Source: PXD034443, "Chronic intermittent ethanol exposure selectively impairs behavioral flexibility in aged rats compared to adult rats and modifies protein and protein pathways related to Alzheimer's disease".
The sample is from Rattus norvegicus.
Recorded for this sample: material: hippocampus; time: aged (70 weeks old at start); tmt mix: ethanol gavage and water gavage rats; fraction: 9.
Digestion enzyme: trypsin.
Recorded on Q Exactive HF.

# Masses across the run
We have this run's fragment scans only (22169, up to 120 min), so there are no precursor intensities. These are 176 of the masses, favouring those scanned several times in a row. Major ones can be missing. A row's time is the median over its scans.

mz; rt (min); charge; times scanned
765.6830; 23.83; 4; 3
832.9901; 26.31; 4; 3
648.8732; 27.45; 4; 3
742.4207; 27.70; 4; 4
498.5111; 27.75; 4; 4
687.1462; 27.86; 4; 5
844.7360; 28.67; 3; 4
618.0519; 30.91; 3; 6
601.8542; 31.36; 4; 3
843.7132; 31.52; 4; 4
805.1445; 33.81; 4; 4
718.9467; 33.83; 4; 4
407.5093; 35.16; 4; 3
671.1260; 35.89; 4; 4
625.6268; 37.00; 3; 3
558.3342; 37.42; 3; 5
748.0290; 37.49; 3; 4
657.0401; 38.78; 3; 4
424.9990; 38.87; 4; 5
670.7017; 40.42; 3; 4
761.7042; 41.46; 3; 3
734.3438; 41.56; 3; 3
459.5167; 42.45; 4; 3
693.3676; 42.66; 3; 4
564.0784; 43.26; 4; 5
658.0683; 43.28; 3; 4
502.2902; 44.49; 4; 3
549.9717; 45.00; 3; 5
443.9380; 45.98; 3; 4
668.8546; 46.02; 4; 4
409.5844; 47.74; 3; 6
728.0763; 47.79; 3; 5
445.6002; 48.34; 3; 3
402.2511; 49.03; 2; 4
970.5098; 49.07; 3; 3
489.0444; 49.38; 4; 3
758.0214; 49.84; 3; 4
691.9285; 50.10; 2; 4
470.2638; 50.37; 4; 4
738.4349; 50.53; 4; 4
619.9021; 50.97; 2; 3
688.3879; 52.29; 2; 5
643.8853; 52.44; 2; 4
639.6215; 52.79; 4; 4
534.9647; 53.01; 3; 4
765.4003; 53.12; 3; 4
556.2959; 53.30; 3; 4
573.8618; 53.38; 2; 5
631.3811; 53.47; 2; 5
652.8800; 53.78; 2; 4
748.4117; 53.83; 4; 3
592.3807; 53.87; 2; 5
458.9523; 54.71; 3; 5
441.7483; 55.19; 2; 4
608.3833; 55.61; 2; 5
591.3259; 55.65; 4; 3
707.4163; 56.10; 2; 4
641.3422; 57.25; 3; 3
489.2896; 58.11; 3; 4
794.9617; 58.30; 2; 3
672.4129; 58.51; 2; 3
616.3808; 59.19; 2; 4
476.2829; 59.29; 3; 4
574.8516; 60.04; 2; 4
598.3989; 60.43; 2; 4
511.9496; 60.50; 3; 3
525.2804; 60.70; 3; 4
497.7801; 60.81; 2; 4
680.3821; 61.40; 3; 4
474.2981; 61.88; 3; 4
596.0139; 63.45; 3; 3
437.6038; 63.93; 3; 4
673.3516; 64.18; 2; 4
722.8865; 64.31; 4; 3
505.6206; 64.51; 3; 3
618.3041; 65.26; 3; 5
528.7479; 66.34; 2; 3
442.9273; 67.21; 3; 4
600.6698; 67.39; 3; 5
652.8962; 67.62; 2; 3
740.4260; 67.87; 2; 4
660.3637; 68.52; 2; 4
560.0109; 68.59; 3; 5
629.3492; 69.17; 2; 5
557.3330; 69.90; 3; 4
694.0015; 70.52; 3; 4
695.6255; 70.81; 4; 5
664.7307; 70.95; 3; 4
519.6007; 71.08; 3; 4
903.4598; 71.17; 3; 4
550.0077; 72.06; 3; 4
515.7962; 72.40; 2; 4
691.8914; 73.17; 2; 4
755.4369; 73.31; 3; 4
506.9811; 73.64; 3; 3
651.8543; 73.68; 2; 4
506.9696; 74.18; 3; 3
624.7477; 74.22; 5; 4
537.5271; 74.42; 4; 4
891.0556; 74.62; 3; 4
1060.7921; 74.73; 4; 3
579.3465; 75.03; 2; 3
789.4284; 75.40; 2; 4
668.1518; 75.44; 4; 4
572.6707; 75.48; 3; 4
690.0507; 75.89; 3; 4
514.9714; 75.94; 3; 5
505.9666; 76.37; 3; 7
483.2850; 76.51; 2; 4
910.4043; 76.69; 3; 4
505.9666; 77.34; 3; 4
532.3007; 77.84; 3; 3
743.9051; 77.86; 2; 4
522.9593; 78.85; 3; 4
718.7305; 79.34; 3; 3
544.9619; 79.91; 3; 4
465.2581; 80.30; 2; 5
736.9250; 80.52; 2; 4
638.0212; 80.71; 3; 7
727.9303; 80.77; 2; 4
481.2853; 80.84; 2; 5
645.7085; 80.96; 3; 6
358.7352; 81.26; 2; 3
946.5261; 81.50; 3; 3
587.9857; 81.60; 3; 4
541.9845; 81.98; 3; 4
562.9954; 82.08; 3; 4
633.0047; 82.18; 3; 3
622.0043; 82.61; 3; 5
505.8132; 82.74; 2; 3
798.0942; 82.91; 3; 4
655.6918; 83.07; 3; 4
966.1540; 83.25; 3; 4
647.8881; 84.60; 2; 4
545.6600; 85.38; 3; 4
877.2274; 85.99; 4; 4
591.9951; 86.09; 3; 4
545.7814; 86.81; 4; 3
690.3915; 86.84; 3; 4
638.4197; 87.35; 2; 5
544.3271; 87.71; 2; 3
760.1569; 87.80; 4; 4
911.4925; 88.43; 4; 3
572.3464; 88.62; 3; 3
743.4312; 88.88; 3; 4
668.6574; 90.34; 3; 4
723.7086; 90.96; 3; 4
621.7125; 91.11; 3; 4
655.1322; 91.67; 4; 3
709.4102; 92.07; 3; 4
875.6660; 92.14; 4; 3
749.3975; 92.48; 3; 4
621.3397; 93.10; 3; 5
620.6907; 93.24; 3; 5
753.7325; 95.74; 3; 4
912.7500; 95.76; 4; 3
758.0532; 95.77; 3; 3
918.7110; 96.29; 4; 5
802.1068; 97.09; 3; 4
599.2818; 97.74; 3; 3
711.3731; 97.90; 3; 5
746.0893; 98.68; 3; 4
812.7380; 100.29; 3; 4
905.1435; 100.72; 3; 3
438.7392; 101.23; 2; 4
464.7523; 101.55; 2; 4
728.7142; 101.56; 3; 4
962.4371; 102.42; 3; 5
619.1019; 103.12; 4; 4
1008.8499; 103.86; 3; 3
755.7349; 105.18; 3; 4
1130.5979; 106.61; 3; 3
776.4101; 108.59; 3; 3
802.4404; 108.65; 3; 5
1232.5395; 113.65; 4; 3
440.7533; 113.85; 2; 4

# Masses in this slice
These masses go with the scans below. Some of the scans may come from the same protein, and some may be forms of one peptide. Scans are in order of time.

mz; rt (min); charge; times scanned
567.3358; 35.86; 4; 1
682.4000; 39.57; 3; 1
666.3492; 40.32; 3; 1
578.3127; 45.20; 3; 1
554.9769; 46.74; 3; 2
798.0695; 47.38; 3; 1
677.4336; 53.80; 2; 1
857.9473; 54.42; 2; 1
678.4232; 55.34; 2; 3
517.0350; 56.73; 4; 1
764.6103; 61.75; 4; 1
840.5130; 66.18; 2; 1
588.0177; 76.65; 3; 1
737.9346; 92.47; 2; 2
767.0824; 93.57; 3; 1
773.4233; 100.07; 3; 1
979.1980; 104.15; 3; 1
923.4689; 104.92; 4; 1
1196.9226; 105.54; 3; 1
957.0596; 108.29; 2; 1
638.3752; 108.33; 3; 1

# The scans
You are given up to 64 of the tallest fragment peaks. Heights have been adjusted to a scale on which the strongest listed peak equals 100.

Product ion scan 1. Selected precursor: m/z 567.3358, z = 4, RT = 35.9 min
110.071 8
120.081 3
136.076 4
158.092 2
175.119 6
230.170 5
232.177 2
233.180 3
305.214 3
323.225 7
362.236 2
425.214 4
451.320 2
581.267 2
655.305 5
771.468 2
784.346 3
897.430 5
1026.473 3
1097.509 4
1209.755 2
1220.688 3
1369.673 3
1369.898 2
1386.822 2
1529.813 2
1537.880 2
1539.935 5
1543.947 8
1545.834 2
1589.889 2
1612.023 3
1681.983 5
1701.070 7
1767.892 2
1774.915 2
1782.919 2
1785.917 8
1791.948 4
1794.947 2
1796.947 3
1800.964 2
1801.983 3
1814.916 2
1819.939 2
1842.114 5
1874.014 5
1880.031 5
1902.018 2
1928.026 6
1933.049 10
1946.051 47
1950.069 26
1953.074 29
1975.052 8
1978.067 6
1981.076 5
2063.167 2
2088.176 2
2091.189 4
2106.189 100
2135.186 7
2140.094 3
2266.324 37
Ions assigned: {"175.119": "y(1) +R", "425.214": "y(3) +YS", "655.305": "y(5) +TE", "784.346": "y(6) +E", "897.430": "y(7) +I", "1026.473": "y(8) +E", "1097.509": "y(9) +A", "1529.813": "y(10) +K[+304.2071]", "1369.898": "b(4)", "1612.023": "b(6) +IE", "1842.114": "b(8) +TE", "158.092": "y(1)-NH3", "2266.324": "precursor", "136.076": "immonium Y", "305.214": "tag ion"}
Peptide call: [+304.2071]-K[+304.2071]K[+304.2071]AEIETEYSR
ID confidence: 90%
Other possibilities: -
Source protein: SLIT-ROBO Rho GTPase-activating protein 1 (Srgap1, F1M287)

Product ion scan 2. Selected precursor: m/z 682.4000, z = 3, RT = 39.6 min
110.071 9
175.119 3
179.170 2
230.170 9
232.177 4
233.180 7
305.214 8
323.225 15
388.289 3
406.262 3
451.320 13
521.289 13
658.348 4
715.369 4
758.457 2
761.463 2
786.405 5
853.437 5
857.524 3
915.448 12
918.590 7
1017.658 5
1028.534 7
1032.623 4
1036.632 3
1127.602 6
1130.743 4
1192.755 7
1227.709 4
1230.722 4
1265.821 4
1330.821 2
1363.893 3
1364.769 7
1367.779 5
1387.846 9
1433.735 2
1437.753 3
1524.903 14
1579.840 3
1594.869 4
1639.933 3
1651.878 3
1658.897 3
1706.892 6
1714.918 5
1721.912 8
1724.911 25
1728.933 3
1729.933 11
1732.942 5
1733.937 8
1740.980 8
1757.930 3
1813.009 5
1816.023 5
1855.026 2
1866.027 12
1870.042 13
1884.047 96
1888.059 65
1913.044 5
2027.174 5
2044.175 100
Ions assigned: {"451.320": "y(1) +K[+304.2071]", "1192.755": "y(5)", "853.437": "b(5)", "1594.869": "b(9)", "305.214": "tag ion"}
Peptide call: [+304.2071]-FQGSEPPK[+304.2071]DK[+304.2071]
ID confidence: 60%
Other possibilities: -
Source protein: Gamma-aminobutyric acid type B receptor subunit 2 (Gabbr2, O88871), if the peptide is right

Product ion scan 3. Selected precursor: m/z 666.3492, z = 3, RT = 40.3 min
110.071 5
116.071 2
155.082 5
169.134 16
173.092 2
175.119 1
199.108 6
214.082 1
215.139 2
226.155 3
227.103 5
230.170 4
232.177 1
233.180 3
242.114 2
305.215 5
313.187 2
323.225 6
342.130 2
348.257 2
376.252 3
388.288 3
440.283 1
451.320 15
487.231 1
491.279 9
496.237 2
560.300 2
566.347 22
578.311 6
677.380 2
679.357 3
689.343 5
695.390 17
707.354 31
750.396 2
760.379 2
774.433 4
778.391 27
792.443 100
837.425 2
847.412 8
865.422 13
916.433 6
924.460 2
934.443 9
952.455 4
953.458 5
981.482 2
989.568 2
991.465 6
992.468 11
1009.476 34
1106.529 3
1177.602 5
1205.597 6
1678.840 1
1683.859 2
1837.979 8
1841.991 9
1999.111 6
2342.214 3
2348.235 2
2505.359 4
Ions assigned: {"451.320": "y(1) +K[+304.2071]", "566.347": "y(2) +D", "695.390": "y(3) +E", "792.443": "y(4) +P", "376.252": "b(1) +[+304.2071]-A", "491.279": "b(2) +D", "578.311": "b(3) +S", "707.354": "b(4) +E", "778.391": "b(5) +A", "865.422": "b(6) +S", "952.455": "b(7) +S", "1009.476": "b(8) +G", "1106.529": "b(9) +P", "1205.597": "b(10) +V", "677.380": "y(3)-H2O", "774.433": "y(4)-H2O", "560.300": "b(3)-H2O", "689.343": "b(4)-H2O", "760.379": "b(5)-H2O", "847.412": "b(6)-H2O", "934.443": "b(7)-H2O", "991.465": "b(8)-H2O", "348.257": "a(1)", "679.357": "a(4)", "750.396": "a(5)", "837.425": "a(6)", "924.460": "a(7)", "981.482": "a(8)", "1177.602": "a(10)", "155.082": "internal GP", "199.108": "internal PE-CO", "227.103": "internal PE", "242.114": "internal SGP", "342.130": "internal PED", "305.215": "tag ion"}
Peptide call: [+304.2071]-ADSEASSGPVPEDK[+304.2071]
ID confidence: 99%
Other possibilities: -
Source protein: SLIT-ROBO Rho GTPase-activating protein 1 (Srgap1, F1M287)

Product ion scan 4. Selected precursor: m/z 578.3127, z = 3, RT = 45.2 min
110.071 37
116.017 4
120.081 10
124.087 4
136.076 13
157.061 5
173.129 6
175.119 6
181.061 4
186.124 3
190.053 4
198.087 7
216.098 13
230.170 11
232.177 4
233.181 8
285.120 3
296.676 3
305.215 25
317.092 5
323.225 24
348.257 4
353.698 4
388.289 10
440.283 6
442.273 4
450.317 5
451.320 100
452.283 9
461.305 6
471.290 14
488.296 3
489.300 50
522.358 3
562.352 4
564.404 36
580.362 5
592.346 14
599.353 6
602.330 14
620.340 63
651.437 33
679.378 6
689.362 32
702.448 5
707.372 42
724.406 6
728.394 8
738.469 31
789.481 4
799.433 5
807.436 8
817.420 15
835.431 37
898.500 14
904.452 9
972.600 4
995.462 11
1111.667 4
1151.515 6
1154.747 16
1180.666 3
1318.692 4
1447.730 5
Ions assigned: {"451.320": "y(1) +K[+304.2071]", "564.404": "y(2) +L", "651.437": "y(3) +S", "738.469": "y(4) +S", "898.500": "y(5) +C[+57.0215]", "489.300": "b(2) +[+304.2071]-PS", "620.340": "b(3) +M", "707.372": "b(4) +S", "835.431": "b(5) +Q", "995.462": "b(6) +C[+57.0215]", "471.290": "b(2)-H2O", "602.330": "b(3)-H2O", "689.362": "b(4)-H2O", "817.420": "b(5)-H2O", "1151.515": "b(8)-H2O", "461.305": "a(2)", "592.346": "a(3)", "679.378": "a(4)", "807.436": "a(5)", "198.087": "internal SQ-H2O", "216.098": "internal SQ", "305.215": "tag ion"}
Peptide call: [+304.2071]-PSMSQC[+57.0215]SSLK[+304.2071]
ID confidence: 99%
Other possibilities: -
Source protein: IQ motif and SEC7 domain-containing protein 1 (Iqsec1, A0A0G2JUG7)

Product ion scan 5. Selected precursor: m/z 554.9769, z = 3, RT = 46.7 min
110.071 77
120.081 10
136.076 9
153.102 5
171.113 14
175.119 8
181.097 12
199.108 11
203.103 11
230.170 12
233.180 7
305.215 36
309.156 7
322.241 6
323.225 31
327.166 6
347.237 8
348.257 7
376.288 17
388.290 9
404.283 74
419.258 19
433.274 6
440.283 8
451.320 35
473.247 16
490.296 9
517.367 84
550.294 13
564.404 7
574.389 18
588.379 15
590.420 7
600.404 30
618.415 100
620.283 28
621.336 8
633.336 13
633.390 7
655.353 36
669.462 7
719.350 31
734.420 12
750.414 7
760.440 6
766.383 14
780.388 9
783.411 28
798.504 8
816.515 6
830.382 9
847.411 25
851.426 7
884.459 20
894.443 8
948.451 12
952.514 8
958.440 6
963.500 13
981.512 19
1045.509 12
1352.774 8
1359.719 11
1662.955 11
Ions assigned: {"203.103": "y(2) +PS", "473.247": "y(4) +NR", "620.283": "y(5) +M[+15.9949]", "719.350": "y(6) +V", "847.411": "y(7) +Q", "948.451": "y(8) +T", "1045.509": "y(9) +P", "404.283": "b(1) +[+304.2071]-V", "517.367": "b(2) +L", "618.415": "b(3) +T", "816.515": "b(5) +PT", "655.353": "y(6)-CH4SO", "783.411": "y(7)-CH4SO", "830.382": "y(7)-NH3", "884.459": "y(8)-CH4SO", "981.512": "y(9)-CH4SO", "600.404": "b(3)-H2O", "798.504": "b(5)-H2O", "376.288": "a(1)", "590.420": "a(3)", "171.113": "internal TP-CO", "181.097": "internal TP-H2O", "199.108": "internal TP", "309.156": "internal PTQ-H2O", "327.166": "internal PTQ", "305.215": "tag ion"}
Peptide call: [+304.2071]-VLTPTQVM[+15.9949]NRPS
ID confidence: 99%
Other possibilities: -
Source protein: Phosphatidylethanolamine-binding protein 1 (Pebp1, P31044)

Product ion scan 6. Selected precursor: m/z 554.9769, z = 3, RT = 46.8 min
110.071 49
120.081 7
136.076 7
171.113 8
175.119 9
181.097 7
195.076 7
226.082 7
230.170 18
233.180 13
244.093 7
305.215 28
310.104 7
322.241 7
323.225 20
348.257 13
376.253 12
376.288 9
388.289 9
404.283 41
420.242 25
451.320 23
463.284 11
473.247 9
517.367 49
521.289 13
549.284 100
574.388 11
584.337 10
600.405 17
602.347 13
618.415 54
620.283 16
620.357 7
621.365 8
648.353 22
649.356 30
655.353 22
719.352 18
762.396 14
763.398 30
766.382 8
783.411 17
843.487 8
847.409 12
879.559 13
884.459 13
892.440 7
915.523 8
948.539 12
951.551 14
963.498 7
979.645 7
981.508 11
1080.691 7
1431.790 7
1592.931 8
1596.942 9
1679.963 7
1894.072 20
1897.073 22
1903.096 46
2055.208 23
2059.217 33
Same precursor as scan 5 and at about the same time. Shared peaks include that scan's b(1), b(2), b(3), y(4), y(5), y(6) and y(7).
Ions assigned: {"473.247": "y(4)", "620.283": "y(5) +M[+15.9949]", "719.352": "y(6) +V", "847.409": "y(7) +Q", "404.283": "b(1) +[+304.2071]-V", "517.367": "b(2) +L", "618.415": "b(3) +T", "655.353": "y(6)-CH4SO", "783.411": "y(7)-CH4SO", "884.459": "y(8)-CH4SO", "981.508": "y(9)-CH4SO", "600.405": "b(3)-H2O", "376.288": "a(1)", "305.215": "tag ion"}
Peptide call: [+304.2071]-VLTPTQVM[+15.9949]NRPS
ID confidence: 98%
Other possibilities: -
Source protein: Phosphatidylethanolamine-binding protein 1 (Pebp1, P31044)

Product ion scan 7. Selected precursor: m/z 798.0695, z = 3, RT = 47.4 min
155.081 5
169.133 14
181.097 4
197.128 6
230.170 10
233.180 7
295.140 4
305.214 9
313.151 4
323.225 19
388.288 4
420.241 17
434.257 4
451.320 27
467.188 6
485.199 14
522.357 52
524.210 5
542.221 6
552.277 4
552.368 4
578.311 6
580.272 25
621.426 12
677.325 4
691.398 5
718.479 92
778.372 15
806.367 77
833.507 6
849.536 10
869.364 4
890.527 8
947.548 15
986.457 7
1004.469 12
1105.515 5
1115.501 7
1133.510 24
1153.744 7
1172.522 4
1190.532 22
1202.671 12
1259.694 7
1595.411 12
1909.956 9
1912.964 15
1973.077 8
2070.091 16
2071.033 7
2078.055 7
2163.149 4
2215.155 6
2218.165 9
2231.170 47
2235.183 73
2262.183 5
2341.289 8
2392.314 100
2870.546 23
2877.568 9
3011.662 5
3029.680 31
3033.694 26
Ions assigned: {"451.320": "y(1) +K[+304.2071]", "522.357": "y(2) +A", "621.426": "y(3) +V", "718.479": "y(4) +P", "833.507": "y(5) +D", "890.527": "y(6) +G", "947.548": "y(7) +G", "1202.671": "y(10) +PGT", "1259.694": "y(11) +G", "420.241": "b(1) +[+304.2071]-D", "580.272": "b(2) +C[+57.0215]", "677.325": "b(3) +P", "806.367": "b(4) +E", "1004.469": "b(6) +PT", "1133.510": "b(7) +E", "1190.532": "b(8) +G", "986.457": "b(6)-H2O", "1115.501": "b(7)-H2O", "1172.522": "b(8)-H2O", "552.277": "a(2)", "778.372": "a(4)", "1105.515": "a(7)", "155.081": "internal GP", "169.133": "internal PV-CO", "197.128": "internal PV", "313.151": "internal GPGT", "485.199": "internal PGTGGD", "305.214": "tag ion"}
Peptide call: [+304.2071]-DC[+57.0215]PEPTEGPGTGGDPVAK[+304.2071]
ID confidence: 99%
Other possibilities: -
Source protein: Voltage-dependent T-type calcium channel subunit alpha-1H (Cacna1h, Q9EQ60)

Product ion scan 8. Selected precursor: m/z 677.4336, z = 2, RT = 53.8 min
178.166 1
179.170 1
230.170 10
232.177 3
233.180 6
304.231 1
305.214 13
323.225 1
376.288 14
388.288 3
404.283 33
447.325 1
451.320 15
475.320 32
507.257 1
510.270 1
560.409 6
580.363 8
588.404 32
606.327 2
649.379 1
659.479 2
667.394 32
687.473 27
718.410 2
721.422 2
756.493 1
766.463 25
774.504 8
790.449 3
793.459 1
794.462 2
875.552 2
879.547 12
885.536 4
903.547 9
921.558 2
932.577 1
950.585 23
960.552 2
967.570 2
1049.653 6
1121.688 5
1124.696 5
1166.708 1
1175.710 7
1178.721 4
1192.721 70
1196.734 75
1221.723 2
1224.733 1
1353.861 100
Ions assigned: {"451.320": "y(1) +K[+304.2071]", "580.363": "y(2) +E", "667.394": "y(3) +S", "766.463": "y(4) +V", "879.547": "y(5) +I", "950.585": "y(6) +A", "404.283": "b(1) +[+304.2071]-V", "475.320": "b(2) +A", "588.404": "b(3) +I", "687.473": "b(4) +V", "774.504": "b(5) +S", "903.547": "b(6) +E", "649.379": "y(3)-H2O", "932.577": "y(6)-H2O", "756.493": "b(5)-H2O", "885.536": "b(6)-H2O", "376.288": "a(1)", "447.325": "a(2)", "560.409": "a(3)", "659.479": "a(4)", "875.552": "a(6)", "1353.861": "precursor", "305.214": "tag ion"}
Peptide call: [+304.2071]-VAIVSEK[+304.2071]
ID confidence: 99%
Other possibilities: -
Source protein: Kinesin-like protein KIF1A (Kif1a, F1M4A4) (or a close relative)

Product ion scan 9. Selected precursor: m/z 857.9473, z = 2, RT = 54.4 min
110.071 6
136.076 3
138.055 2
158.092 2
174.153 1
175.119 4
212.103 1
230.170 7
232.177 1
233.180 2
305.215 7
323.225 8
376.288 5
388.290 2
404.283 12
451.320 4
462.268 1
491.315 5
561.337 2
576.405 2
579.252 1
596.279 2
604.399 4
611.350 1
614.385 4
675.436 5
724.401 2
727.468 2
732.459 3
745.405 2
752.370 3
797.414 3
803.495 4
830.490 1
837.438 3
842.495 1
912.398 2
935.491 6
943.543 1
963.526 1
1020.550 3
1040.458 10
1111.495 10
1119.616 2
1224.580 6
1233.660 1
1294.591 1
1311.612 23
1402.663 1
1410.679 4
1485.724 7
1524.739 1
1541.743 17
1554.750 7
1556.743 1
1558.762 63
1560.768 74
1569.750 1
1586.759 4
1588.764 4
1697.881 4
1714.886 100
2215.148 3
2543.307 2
Ions assigned: {"175.119": "y(1) +R", "596.279": "y(6)", "752.370": "y(8) +GV", "912.398": "y(9) +C[+57.0215]", "1040.458": "y(11) +GA", "1111.495": "y(12) +A", "1224.580": "y(13) +L", "1311.612": "y(14) +S", "404.283": "b(1) +[+304.2071]-V", "491.315": "b(2) +S", "604.399": "b(3) +L", "675.436": "b(4) +A", "732.459": "b(5) +G", "803.495": "b(6) +A", "963.526": "b(7) +C[+57.0215]", "1020.550": "b(8) +G", "1119.616": "b(9) +V", "1233.660": "b(11) +GG", "158.092": "y(1)-NH3", "579.252": "y(6)-NH3", "1294.591": "y(14)-NH3", "376.288": "a(1)", "576.405": "a(3)", "1714.886": "precursor", "136.076": "immonium Y", "305.215": "tag ion"}
Peptide call: [+304.2071]-VSLAGAC[+57.0215]GVGGYGSR
ID confidence: 99%
Other possibilities: -
Source protein: Keratin, type II cytoskeletal 5 (KRT5, P13647, Homo sapiens) (or a close relative), a common contaminant

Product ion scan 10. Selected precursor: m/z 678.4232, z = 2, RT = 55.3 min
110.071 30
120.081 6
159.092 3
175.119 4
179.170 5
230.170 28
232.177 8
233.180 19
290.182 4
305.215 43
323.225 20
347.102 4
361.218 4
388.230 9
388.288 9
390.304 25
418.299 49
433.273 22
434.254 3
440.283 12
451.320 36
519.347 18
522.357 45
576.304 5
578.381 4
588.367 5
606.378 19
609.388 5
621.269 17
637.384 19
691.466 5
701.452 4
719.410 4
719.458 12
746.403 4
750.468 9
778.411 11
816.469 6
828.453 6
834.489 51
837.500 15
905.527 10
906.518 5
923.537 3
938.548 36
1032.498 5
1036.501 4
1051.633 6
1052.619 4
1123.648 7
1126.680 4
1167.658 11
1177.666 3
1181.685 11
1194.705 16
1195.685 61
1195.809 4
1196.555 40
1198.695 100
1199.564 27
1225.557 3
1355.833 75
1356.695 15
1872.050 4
Ions assigned: {"451.320": "y(1) +K[+304.2071]", "522.357": "y(2) +A", "637.384": "y(3) +D", "750.468": "y(4) +L", "837.500": "y(5) +S", "938.548": "y(6) +T", "418.299": "b(1) +[+304.2071]-I", "519.347": "b(2) +T", "606.378": "b(3) +S", "719.458": "b(4) +L", "834.489": "b(5) +D", "905.527": "b(6) +A", "588.367": "b(3)-H2O", "701.452": "b(4)-H2O", "390.304": "a(1)", "578.381": "a(3)", "691.466": "a(4)", "1355.833": "precursor", "305.215": "tag ion"}
Peptide call: [+304.2071]-ITSLDAK[+304.2071]
ID confidence: 99%
Other possibilities: -
Source protein: Bifunctional glutamate/proline--tRNA ligase (Eprs1, A0A8I6GJ92)

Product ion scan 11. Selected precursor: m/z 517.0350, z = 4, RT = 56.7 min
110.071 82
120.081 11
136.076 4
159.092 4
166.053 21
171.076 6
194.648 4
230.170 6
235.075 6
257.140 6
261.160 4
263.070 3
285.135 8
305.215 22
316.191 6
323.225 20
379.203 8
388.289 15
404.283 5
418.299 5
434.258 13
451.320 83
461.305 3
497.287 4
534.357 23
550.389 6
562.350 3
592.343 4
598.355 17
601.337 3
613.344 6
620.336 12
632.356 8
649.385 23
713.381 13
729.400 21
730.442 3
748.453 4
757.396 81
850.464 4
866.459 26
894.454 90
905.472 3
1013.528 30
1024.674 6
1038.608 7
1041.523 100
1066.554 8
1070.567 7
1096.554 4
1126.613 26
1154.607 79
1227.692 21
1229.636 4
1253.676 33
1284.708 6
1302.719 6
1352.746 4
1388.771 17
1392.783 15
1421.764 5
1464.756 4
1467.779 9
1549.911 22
Ions assigned: {"451.320": "y(1) +K[+304.2071]", "598.355": "y(2) +M[+15.9949]", "713.381": "y(3) +N[+0.9840]", "434.258": "b(1) +[+304.2071]-E", "620.336": "b(2) +W", "757.396": "b(3) +H", "379.203": "b(3)^2", "894.454": "b(4) +H", "1041.523": "b(5) +F", "1154.607": "b(6) +L", "1253.676": "b(7) +V", "1352.746": "b(8) +V", "1467.779": "b(9) +N[+0.9840]", "534.357": "y(2)-CH4SO", "649.385": "y(3)-CH4SO", "748.453": "y(4)-CH4SO", "592.343": "a(2)", "729.400": "a(3)", "866.459": "a(4)", "1013.528": "a(5)", "1126.613": "a(6)", "235.075": "internal N[+0.9840]M[+15.9949]-CO", "257.140": "internal HF-CO", "261.160": "internal FL", "263.070": "internal N[+0.9840]M[+15.9949]", "285.135": "internal HF", "497.287": "internal HFLV", "110.071": "immonium H", "120.081": "immonium F", "159.092": "immonium W", "305.215": "tag ion"}
Peptide call: [+304.2071]-EWHHFLVVN[+0.9840]M[+15.9949]K[+304.2071]
ID confidence: 99%
Other possibilities: -
Source protein: Phosphatidylethanolamine-binding protein 1 (Pebp1, P31044)

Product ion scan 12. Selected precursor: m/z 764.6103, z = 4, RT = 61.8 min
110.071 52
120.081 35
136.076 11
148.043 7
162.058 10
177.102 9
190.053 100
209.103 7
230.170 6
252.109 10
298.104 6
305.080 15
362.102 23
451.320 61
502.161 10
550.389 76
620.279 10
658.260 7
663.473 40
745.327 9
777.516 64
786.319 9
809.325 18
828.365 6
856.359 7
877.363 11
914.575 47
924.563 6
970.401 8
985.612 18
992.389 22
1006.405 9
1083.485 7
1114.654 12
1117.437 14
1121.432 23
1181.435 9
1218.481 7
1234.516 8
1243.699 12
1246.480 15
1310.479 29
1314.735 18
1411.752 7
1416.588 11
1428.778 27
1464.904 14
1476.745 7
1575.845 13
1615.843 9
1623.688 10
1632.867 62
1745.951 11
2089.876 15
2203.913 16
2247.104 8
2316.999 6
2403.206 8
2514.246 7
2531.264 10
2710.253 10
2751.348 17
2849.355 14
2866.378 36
Ions assigned: {"451.320": "y(1) +K[+304.2071]", "550.389": "y(2) +V", "663.473": "y(3) +I", "777.516": "y(4) +N", "914.575": "y(5) +H", "985.612": "y(6) +A", "1114.654": "y(7) +E", "1243.699": "y(8) +E", "1314.735": "y(9) +A", "1428.778": "y(10) +N", "1575.845": "y(11) +F", "1632.867": "y(12) +G", "1745.951": "y(13) +I", "2247.104": "y(17)", "2403.206": "y(18) +R", "2531.264": "y(19) +Q", "2751.348": "y(21) +GY", "2866.378": "y(22) +D", "190.053": "b(1) +[+42.0106]-M[+15.9949]", "305.080": "b(2) +D", "362.102": "b(3) +G", "809.325": "b(6) +YQR", "1181.435": "b(9) +PC[+57.0215]D", "1310.479": "b(10) +E", "1411.752": "y(10)-NH3", "1615.843": "y(12)-NH3", "2514.246": "y(19)-NH3", "2849.355": "y(22)-NH3", "298.104": "b(3)-CH4SO", "745.327": "b(6)-CH4SO", "1117.437": "b(9)-CH4SO", "1246.480": "b(10)-CH4SO", "1416.588": "b(12)-CH4SO", "162.058": "a(1)", "209.103": "internal AH", "252.109": "internal HN", "502.161": "internal PC[+57.0215]DE", "110.071": "immonium H", "120.081": "immonium F", "136.076": "immonium Y"}
Peptide call: [+42.0106]-M[+15.9949]DGYQRPC[+57.0215]DEIGFNAEEAHNIVK[+304.2071]
ID confidence: 99%
Other possibilities: -
Source protein: Dynein light chain Tctex-type 3 (Dynlt3, Q5XI90)

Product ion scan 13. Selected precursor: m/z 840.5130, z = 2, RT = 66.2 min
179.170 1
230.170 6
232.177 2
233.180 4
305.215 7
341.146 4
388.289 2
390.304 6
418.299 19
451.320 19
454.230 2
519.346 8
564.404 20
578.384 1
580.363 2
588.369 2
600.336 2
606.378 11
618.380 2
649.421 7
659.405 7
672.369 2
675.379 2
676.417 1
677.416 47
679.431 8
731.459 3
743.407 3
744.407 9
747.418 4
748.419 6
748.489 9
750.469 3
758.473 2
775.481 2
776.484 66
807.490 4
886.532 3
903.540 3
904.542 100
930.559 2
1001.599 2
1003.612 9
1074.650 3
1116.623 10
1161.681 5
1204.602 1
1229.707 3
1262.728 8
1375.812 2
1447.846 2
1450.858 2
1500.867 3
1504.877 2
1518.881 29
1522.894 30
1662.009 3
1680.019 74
Ions assigned: {"451.320": "y(1) +K[+304.2071]", "564.404": "y(2) +I", "679.431": "y(3) +D", "750.469": "y(4) +A", "807.490": "y(5) +G", "904.542": "y(6) +P", "1003.612": "y(7) +V", "1074.650": "y(8) +A", "1161.681": "y(9) +S", "1262.728": "y(10) +T", "418.299": "b(1) +[+304.2071]-L", "519.346": "b(2) +T", "606.378": "b(3) +S", "677.416": "b(4) +A", "776.484": "b(5) +V", "930.559": "b(7) +PG", "1001.599": "b(8) +A", "1116.623": "b(9) +D", "1229.707": "b(10) +I", "886.532": "y(6)-H2O", "588.369": "b(3)-H2O", "659.405": "b(4)-H2O", "758.473": "b(5)-H2O", "390.304": "a(1)", "578.384": "a(3)", "649.421": "a(4)", "748.489": "a(5)", "1680.019": "precursor", "341.146": "internal PGAD", "454.230": "internal PGADI", "305.215": "tag ion"}
Peptide call: [+304.2071]-LTSAVPGADIK[+304.2071]
ID confidence: 99%
Other possibilities: -
Source protein: IQ motif and SEC7 domain-containing protein 1 (Iqsec1, A0A0G2JUG7)

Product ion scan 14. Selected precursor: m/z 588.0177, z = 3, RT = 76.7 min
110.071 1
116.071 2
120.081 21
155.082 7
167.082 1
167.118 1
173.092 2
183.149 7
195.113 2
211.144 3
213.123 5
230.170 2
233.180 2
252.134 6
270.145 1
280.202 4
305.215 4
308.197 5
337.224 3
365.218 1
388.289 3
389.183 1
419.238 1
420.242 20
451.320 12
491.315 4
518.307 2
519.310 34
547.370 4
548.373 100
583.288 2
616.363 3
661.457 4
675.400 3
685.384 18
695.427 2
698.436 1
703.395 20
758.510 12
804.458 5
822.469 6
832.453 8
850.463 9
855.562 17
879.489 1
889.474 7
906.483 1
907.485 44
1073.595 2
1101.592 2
Ions assigned: {"451.320": "y(1) +K[+304.2071]", "548.373": "y(2) +P", "661.457": "y(3) +I", "758.510": "y(4) +P", "855.562": "y(5) +P", "420.242": "b(1) +[+304.2071]-D", "519.310": "b(2) +V", "616.363": "b(3) +P", "703.395": "b(4) +S", "850.463": "b(5) +F", "907.485": "b(6) +G", "1101.592": "b(8) +PP", "685.384": "b(4)-H2O", "832.453": "b(5)-H2O", "889.474": "b(6)-H2O", "491.315": "a(2)", "675.400": "a(4)", "822.469": "a(5)", "879.489": "a(6)", "1073.595": "a(8)", "155.082": "internal GP", "167.118": "internal PP-CO", "183.149": "internal PI-CO", "195.113": "internal PP", "211.144": "internal PI", "252.134": "internal GPP", "308.197": "internal PPI", "365.218": "internal GPPI", "389.183": "internal PSFG", "583.288": "internal PSFGPP", "120.081": "immonium F", "305.215": "tag ion"}
Peptide call: [+304.2071]-DVPSFGPPIPK[+304.2071]
ID confidence: 99%
Other possibilities: -
Source protein: Signal-induced proliferation-associated 1-like protein 1 (Sipa1l1, O35412)

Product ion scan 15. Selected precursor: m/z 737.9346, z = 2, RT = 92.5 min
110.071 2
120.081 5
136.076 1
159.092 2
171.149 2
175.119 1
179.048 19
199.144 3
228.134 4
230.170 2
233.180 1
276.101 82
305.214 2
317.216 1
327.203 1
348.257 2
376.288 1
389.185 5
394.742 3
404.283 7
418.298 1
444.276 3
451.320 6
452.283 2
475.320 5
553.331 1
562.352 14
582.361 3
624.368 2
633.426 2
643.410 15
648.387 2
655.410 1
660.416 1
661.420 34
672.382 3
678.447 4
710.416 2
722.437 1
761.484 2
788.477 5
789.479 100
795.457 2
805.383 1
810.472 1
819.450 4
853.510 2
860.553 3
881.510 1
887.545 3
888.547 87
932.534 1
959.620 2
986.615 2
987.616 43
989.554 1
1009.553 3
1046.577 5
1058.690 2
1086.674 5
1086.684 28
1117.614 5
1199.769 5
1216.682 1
Ions assigned: {"179.048": "y(1) +C[+57.0215]", "276.101": "y(2) +P", "389.185": "y(3) +I", "404.283": "b(1) +[+304.2071]-V", "475.320": "b(2) +A", "562.352": "b(3) +S", "661.420": "b(4) +V", "789.479": "b(5) +Q", "888.547": "b(6) +V", "987.616": "b(7) +V", "1086.684": "b(8) +V", "1199.769": "b(9) +I", "643.410": "b(4)-H2O", "376.288": "a(1)", "633.426": "a(4)", "761.484": "a(5)", "860.553": "a(6)", "959.620": "a(7)", "1058.690": "a(8)", "171.149": "internal VV-CO", "199.144": "internal VV", "228.134": "internal VQ", "327.203": "internal VQV", "305.214": "tag ion"}
Peptide call: [+304.2071]-VASVQVVVIPC[+57.0215]
ID confidence: 99%
Other possibilities: -
Source protein: Bifunctional glutamate/proline--tRNA ligase (Eprs1, A0A8I6GJ92)

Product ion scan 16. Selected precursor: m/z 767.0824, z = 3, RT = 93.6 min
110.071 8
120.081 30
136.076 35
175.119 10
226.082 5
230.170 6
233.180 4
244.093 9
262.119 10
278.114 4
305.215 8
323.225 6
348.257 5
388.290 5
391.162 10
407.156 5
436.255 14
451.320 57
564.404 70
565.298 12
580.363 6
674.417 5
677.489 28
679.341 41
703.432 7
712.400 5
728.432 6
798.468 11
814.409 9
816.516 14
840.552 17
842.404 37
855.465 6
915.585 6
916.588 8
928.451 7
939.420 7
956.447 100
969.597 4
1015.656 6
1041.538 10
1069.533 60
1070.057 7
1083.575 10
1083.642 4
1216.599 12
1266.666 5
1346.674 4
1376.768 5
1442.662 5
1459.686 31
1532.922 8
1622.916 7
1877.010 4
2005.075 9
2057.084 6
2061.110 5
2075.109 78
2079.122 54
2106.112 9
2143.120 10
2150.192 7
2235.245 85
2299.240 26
Ions assigned: {"451.320": "y(1) +K[+304.2071]", "564.404": "y(2) +L", "677.489": "y(3) +I", "840.552": "y(4) +Y", "969.597": "y(5) +E", "1083.642": "y(6) +N", "436.255": "b(1) +[+304.2071]-M", "565.298": "b(2) +E", "679.341": "b(3) +N", "842.404": "b(4) +Y", "956.447": "b(5) +N", "1069.533": "b(6) +I", "1216.599": "b(7) +F", "1459.686": "b(9) +NE", "939.420": "b(5)-NH3", "1442.662": "b(9)-NH3", "814.409": "a(4)", "928.451": "a(5)", "1041.538": "a(6)", "2299.240": "precursor", "226.082": "internal EN-H2O", "244.093": "internal EN", "262.119": "internal FN", "278.114": "internal NY", "391.162": "internal FNE", "407.156": "internal ENY", "120.081": "immonium F", "136.076": "immonium Y", "305.215": "tag ion"}
Peptide call: [+304.2071]-MENYNIFNEYILK[+304.2071]
ID confidence: 99%
Other possibilities: -
Source protein: Thyrotropin-releasing hormone-degrading ectoenzyme (Trhde, Q10836)

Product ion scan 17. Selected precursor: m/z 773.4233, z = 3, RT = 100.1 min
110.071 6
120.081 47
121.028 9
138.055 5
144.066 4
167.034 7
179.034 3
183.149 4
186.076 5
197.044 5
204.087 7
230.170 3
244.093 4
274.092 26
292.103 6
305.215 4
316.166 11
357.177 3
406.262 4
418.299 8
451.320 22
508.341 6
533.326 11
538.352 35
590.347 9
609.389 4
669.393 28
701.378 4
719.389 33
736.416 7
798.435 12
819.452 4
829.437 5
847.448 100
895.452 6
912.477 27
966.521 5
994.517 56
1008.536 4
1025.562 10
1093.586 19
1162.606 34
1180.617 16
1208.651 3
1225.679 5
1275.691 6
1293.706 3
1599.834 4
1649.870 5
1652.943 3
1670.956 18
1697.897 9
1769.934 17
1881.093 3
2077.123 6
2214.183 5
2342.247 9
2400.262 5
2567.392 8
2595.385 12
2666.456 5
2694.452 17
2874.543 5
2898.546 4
Ions assigned: {"451.320": "y(1) +K[+304.2071]", "538.352": "y(2) +S", "669.393": "y(3) +M", "798.435": "y(4) +E", "912.477": "y(5) +N", "1025.562": "y(6) +L", "1225.679": "y(8) +SL", "736.416": "y(10)^2 +FV", "418.299": "b(1) +[+304.2071]-L", "533.326": "b(2) +D", "590.347": "b(3) +G", "719.389": "b(4) +E", "847.448": "b(5) +Q", "994.517": "b(6) +F", "1093.586": "b(7) +V", "1180.617": "b(8) +S", "1293.706": "b(9) +L", "1649.870": "b(12) +LNE", "895.452": "y(5)-NH3", "1008.536": "y(6)-NH3", "1208.651": "y(8)-NH3", "701.378": "b(4)-H2O", "829.437": "b(5)-H2O", "1162.606": "b(8)-H2O", "1275.691": "b(9)-H2O", "819.452": "a(5)", "966.521": "a(6)", "244.093": "internal NE", "357.177": "internal LNE", "120.081": "immonium F", "305.215": "tag ion"}
Peptide call: [+304.2071]-LDGEQFVSLLNEMSK[+304.2071]
ID confidence: 99%
Other possibilities: -
Source protein: ATP-binding cassette, subfamily A (ABC1), member 8a (Abca8a, D3ZCF8)

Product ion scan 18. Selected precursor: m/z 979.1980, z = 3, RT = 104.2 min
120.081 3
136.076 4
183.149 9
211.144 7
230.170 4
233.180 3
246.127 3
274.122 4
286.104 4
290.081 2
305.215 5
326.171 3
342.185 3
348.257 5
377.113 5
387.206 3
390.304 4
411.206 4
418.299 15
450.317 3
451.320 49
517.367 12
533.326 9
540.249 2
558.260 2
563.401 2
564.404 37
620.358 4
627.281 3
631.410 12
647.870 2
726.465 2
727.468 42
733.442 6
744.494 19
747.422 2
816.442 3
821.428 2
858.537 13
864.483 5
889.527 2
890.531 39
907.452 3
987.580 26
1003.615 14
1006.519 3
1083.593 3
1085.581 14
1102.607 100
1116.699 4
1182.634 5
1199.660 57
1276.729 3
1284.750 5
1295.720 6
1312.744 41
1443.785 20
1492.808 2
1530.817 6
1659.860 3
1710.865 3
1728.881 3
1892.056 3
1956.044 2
Ions assigned: {"451.320": "y(1) +K[+304.2071]", "564.404": "y(2) +I", "727.468": "y(3) +Y", "890.531": "y(4) +Y", "1003.615": "y(5) +L", "1116.699": "y(6) +L", "1276.729": "y(7) +C[+57.0215]", "1492.808": "y(9) +SE", "418.299": "b(1) +[+304.2071]-L", "517.367": "b(2) +V", "631.410": "b(3) +N", "744.494": "b(4) +L", "858.537": "b(5) +N", "987.580": "b(6) +E", "1102.607": "b(7) +D", "1199.660": "b(8) +P", "1312.744": "b(9) +L", "1443.785": "b(10) +M", "1530.817": "b(11) +S", "1659.860": "b(12) +E", "1085.581": "b(7)-NH3", "1182.634": "b(8)-NH3", "1295.720": "b(9)-NH3", "390.304": "a(1)", "1284.750": "a(9)", "183.149": "internal PL-CO", "211.144": "internal PL", "246.127": "internal C[+57.0215]L-CO", "274.122": "internal C[+57.0215]L", "290.081": "internal EC[+57.0215]", "326.171": "internal DPL", "342.185": "internal PLM", "377.113": "internal SEC[+57.0215]", "387.206": "internal C[+57.0215]LL", "558.260": "internal PLMSE", "136.076": "immonium Y", "305.215": "tag ion"}
Peptide call: [+304.2071]-LVNLNEDPLMSEC[+57.0215]LLYYIK[+304.2071]
ID confidence: 99%
Other possibilities: -
Source protein: Kinesin-like protein KIF1A (Kif1a, F1M4A4) (or a close relative)

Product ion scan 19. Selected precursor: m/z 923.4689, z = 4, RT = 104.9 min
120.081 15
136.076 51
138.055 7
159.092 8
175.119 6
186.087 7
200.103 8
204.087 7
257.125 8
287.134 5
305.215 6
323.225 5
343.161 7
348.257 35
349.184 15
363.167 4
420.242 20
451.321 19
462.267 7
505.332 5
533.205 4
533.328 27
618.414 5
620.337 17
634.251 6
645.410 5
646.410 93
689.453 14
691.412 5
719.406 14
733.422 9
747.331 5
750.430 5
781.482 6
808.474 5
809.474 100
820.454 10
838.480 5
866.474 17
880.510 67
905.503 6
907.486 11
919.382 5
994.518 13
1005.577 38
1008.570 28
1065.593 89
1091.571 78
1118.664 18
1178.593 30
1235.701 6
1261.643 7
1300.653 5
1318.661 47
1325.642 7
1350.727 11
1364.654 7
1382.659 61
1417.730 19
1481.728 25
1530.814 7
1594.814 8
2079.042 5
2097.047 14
Ions assigned: {"175.119": "y(1) +R", "349.184": "y(3) +SS", "462.267": "y(4) +L", "620.337": "y(6) +SA", "733.422": "y(7) +L", "820.454": "y(8) +S", "907.486": "y(9) +S", "994.518": "y(10) +S", "1091.571": "y(11) +P", "1178.593": "y(12) +S", "1325.642": "y(13) +M[+15.9949]", "1382.659": "y(14) +G", "1481.728": "y(15) +V", "1594.814": "y(16) +L", "420.242": "b(1) +[+304.2071]-D", "533.328": "b(2) +L", "646.410": "b(3) +L", "809.474": "b(4) +Y", "880.510": "b(5) +A", "1008.570": "b(6) +Q", "1065.593": "b(7) +G", "1235.701": "b(9) +LG", "1350.727": "b(10) +D", "2097.047": "b(17)", "1261.643": "y(13)-CH4SO", "1318.661": "y(14)-CH4SO", "1364.654": "y(14)-H2O", "1417.730": "y(15)-CH4SO", "1530.814": "y(16)-CH4SO", "2079.042": "b(17)-H2O", "505.332": "a(2)", "618.414": "a(3)", "781.482": "a(4)", "186.087": "internal QG", "200.103": "internal AQ", "257.125": "internal AQG", "287.134": "internal TNA", "343.161": "internal GLGD", "363.167": "internal YAQ", "136.076": "immonium Y", "305.215": "tag ion"}
Peptide call: [+304.2071]-DLLYAQGLGDITDMTNALVGM[+15.9949]SPSSSLSALSSR
ID confidence: 99%
Other possibilities: -
Source protein: a variant or close relative of Kinesin-like protein KIF1A (Kif1a, F1M4A4)

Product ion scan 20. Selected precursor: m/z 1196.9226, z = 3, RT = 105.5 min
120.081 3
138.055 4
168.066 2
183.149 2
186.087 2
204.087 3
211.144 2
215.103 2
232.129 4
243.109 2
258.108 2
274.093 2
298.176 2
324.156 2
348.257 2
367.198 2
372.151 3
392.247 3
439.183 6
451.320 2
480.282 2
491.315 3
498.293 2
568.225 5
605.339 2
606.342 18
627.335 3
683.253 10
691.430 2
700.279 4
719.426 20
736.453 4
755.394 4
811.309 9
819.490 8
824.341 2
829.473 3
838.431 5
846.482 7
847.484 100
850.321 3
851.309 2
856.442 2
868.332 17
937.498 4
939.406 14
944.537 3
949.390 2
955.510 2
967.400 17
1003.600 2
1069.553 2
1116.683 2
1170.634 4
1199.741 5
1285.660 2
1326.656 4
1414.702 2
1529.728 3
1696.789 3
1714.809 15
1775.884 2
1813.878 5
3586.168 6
Ions assigned: {"232.129": "y(2) +NV", "1775.884": "y(16)", "392.247": "b(1) +[+304.2071]-S", "491.315": "b(2) +V", "606.342": "b(3) +D", "719.426": "b(4) +I", "847.484": "b(5) +Q", "944.537": "b(6) +P", "1170.634": "b(8) +PE", "1285.660": "b(9) +D", "1414.702": "b(10) +E", "1529.728": "b(11) +D", "1714.809": "b(13) +QG", "1813.878": "b(14) +V", "215.103": "y(2)-NH3", "829.473": "b(5)-H2O", "1696.789": "b(13)-H2O", "691.430": "a(4)", "819.490": "a(5)", "183.149": "internal PL-CO", "186.087": "internal QG", "211.144": "internal PL", "243.109": "internal NQ", "258.108": "internal EQ", "298.176": "internal PLS", "324.156": "internal PPE", "372.151": "internal NQE", "439.183": "internal PPED", "498.293": "internal PLSSI", "568.225": "internal PPEDE", "627.335": "internal PLSSIE", "683.253": "internal PPEDED", "120.081": "immonium F"}
Peptide call: [+304.2071]-SVDIQPPEDEDQGVPLSSIEQTVNQEFANV
ID confidence: 90%
Other possibilities: -
Source protein: Glycophorin-A (rCG_51636, A6IYH5)

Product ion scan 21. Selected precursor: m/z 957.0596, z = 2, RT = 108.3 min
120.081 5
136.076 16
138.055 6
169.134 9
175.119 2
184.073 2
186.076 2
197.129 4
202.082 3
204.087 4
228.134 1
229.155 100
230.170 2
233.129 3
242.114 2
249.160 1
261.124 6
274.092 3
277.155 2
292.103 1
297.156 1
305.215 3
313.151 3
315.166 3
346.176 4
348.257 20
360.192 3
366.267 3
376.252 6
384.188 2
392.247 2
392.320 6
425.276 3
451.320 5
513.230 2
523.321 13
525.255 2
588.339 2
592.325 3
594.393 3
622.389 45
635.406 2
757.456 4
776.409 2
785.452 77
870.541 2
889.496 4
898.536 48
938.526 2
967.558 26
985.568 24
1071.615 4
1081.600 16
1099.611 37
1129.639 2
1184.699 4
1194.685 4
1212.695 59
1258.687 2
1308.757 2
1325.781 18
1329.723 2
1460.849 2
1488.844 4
Ions assigned: {"229.155": "y(2) +PL", "425.276": "y(4) +PV", "588.339": "y(5) +Y", "376.252": "b(1) +[+304.2071]-A", "523.321": "b(2) +F", "622.389": "b(3) +V", "785.452": "b(4) +Y", "898.536": "b(5) +L", "985.568": "b(6) +S", "1099.611": "b(7) +N", "1212.695": "b(8) +L", "1325.781": "b(9) +L", "1488.844": "b(10) +Y", "967.558": "b(6)-H2O", "1081.600": "b(7)-H2O", "1194.685": "b(8)-H2O", "1308.757": "b(9)-NH3", "348.257": "a(1)", "594.393": "a(3)", "757.456": "a(4)", "870.541": "a(5)", "1071.615": "a(7)", "1184.699": "a(8)", "1460.849": "a(10)", "169.134": "internal PV-CO", "184.073": "internal SN-H2O", "197.129": "internal PV", "202.082": "internal SN", "228.134": "internal NL", "233.129": "internal YP-CO", "249.160": "internal YL-CO", "261.124": "internal YP", "277.155": "internal YL", "297.156": "internal LSN-H2O", "315.166": "internal LSN", "360.192": "internal YPV", "120.081": "immonium F", "136.076": "immonium Y", "305.215": "tag ion"}
Peptide call: [+304.2071]-AFVYLSNLLYPVPL
ID confidence: 99%
Other possibilities: -
Source protein: Kinesin-like protein KIF1A (Kif1a, F1M4A4) (or a close relative)

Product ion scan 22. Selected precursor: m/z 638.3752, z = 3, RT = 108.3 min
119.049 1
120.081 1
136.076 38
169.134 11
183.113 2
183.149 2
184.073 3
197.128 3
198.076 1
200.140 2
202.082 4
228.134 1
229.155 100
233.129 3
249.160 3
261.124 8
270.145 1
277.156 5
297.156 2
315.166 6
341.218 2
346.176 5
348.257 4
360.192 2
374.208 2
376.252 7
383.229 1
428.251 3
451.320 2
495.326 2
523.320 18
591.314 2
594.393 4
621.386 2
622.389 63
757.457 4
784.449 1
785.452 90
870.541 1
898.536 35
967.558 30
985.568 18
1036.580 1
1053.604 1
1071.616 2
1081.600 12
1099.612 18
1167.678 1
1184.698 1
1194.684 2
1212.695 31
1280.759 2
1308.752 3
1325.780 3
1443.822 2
Same neutral mass as scan 21, in a different charge state and at about the same time. Shared peaks include scan 21's b(3), b(4), b(5), b(6), b(7), b(8), b(9) and y(2).
Ions assigned: {"229.155": "y(2) +PL", "376.252": "b(1) +[+304.2071]-A", "523.320": "b(2) +F", "622.389": "b(3) +V", "785.452": "b(4) +Y", "898.536": "b(5) +L", "985.568": "b(6) +S", "1099.612": "b(7) +N", "1212.695": "b(8) +L", "1325.780": "b(9) +L", "967.558": "b(6)-H2O", "1081.600": "b(7)-H2O", "1194.684": "b(8)-H2O", "1308.752": "b(9)-NH3", "348.257": "a(1)", "495.326": "a(2)", "594.393": "a(3)", "757.457": "a(4)", "870.541": "a(5)", "1071.616": "a(7)", "1184.698": "a(8)", "169.134": "internal PV-CO", "184.073": "internal SN-H2O", "197.128": "internal PV", "200.140": "internal NL-CO", "202.082": "internal SN", "228.134": "internal NL", "233.129": "internal YP-CO", "249.160": "internal YL-CO", "261.124": "internal YP", "277.156": "internal YL", "297.156": "internal LSN-H2O", "315.166": "internal LSN", "341.218": "internal NLL", "360.192": "internal YPV", "374.208": "internal LYP", "428.251": "internal LSNL", "120.081": "immonium F", "136.076": "immonium Y"}
Peptide call: [+304.2071]-AFVYLSNLLYPVPL
ID confidence: 99%
Other possibilities: -
Source protein: Kinesin-like protein KIF1A (Kif1a, F1M4A4) (or a close relative)

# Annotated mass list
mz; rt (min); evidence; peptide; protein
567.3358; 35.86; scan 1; [+304.2071]-K[+304.2071]K[+304.2071]AEIETEYSR; Srgap1
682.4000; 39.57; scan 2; [+304.2071]-FQGSEPPK[+304.2071]DK[+304.2071] (uncertain); Gabbr2, if the peptide is right
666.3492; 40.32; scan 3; [+304.2071]-ADSEASSGPVPEDK[+304.2071]; Srgap1
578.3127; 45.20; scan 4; [+304.2071]-PSMSQC[+57.0215]SSLK[+304.2071]; Iqsec1
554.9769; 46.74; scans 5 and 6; [+304.2071]-VLTPTQVM[+15.9949]NRPS; Pebp1
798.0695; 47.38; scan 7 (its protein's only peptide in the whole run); [+304.2071]-DC[+57.0215]PEPTEGPGTGGDPVAK[+304.2071]; Cacna1h (rests on one peptide)
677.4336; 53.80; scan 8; [+304.2071]-VAIVSEK[+304.2071]; Kif1a (or a close relative)
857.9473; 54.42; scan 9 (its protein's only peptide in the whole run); [+304.2071]-VSLAGAC[+57.0215]GVGGYGSR; KRT5 of Homo sapiens (or a close relative), a contaminant (rests on one peptide)
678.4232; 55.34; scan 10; [+304.2071]-ITSLDAK[+304.2071]; Eprs1
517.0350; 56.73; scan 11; [+304.2071]-EWHHFLVVN[+0.9840]M[+15.9949]K[+304.2071]; Pebp1
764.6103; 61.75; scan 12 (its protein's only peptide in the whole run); [+42.0106]-M[+15.9949]DGYQRPC[+57.0215]DEIGFNAEEAHNIVK[+304.2071]; Dynlt3 (rests on one peptide)
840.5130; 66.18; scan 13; [+304.2071]-LTSAVPGADIK[+304.2071]; Iqsec1
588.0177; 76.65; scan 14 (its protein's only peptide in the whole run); [+304.2071]-DVPSFGPPIPK[+304.2071]; Sipa1l1 (rests on one peptide)
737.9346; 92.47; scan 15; [+304.2071]-VASVQVVVIPC[+57.0215]; Eprs1
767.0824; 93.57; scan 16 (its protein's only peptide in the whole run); [+304.2071]-MENYNIFNEYILK[+304.2071]; Trhde (rests on one peptide)
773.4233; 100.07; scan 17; [+304.2071]-LDGEQFVSLLNEMSK[+304.2071]; Abca8a
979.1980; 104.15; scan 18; [+304.2071]-LVNLNEDPLMSEC[+57.0215]LLYYIK[+304.2071]; Kif1a (or a close relative)
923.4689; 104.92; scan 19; [+304.2071]-DLLYAQGLGDITDMTNALVGM[+15.9949]SPSSSLSALSSR; a variant or close relative of Kif1a
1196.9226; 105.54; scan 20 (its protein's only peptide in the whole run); [+304.2071]-SVDIQPPEDEDQGVPLSSIEQTVNQEFANV; Glycophorin-A (A6IYH5) (rests on one peptide)
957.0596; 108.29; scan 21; [+304.2071]-AFVYLSNLLYPVPL; Kif1a (or a close relative)
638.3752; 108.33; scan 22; [+304.2071]-AFVYLSNLLYPVPL; Kif1a (or a close relative)

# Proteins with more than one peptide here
- Scans 1 and 3: 2 peptides of SLIT-ROBO Rho GTPase-activating protein 1 (Srgap1, F1M287). These scans cover residues 55-65 and 814-827 of its 1085 residues.
- Scans 4 and 13: 2 peptides of IQ motif and SEC7 domain-containing protein 1 (Iqsec1, A0A0G2JUG7). These scans cover residues 826-836 and 884-893 of its 962 residues.
- Scans 5, 6 and 11: 2 peptides of Phosphatidylethanolamine-binding protein 1 (Pebp1, P31044). These scans cover residues 40-51 and 83-93 of its 187 residues.
- Scans 8, 18, 19, 21 and 22: 4 peptides of Kinesin-like protein KIF1A (Kif1a, F1M4A4) or of its close relatives.
- Scans 10 and 15: 2 peptides of Bifunctional glutamate/proline--tRNA ligase (Eprs1, A0A8I6GJ92). These scans cover residues 594-600 and 1306-1316 of its 1519 residues.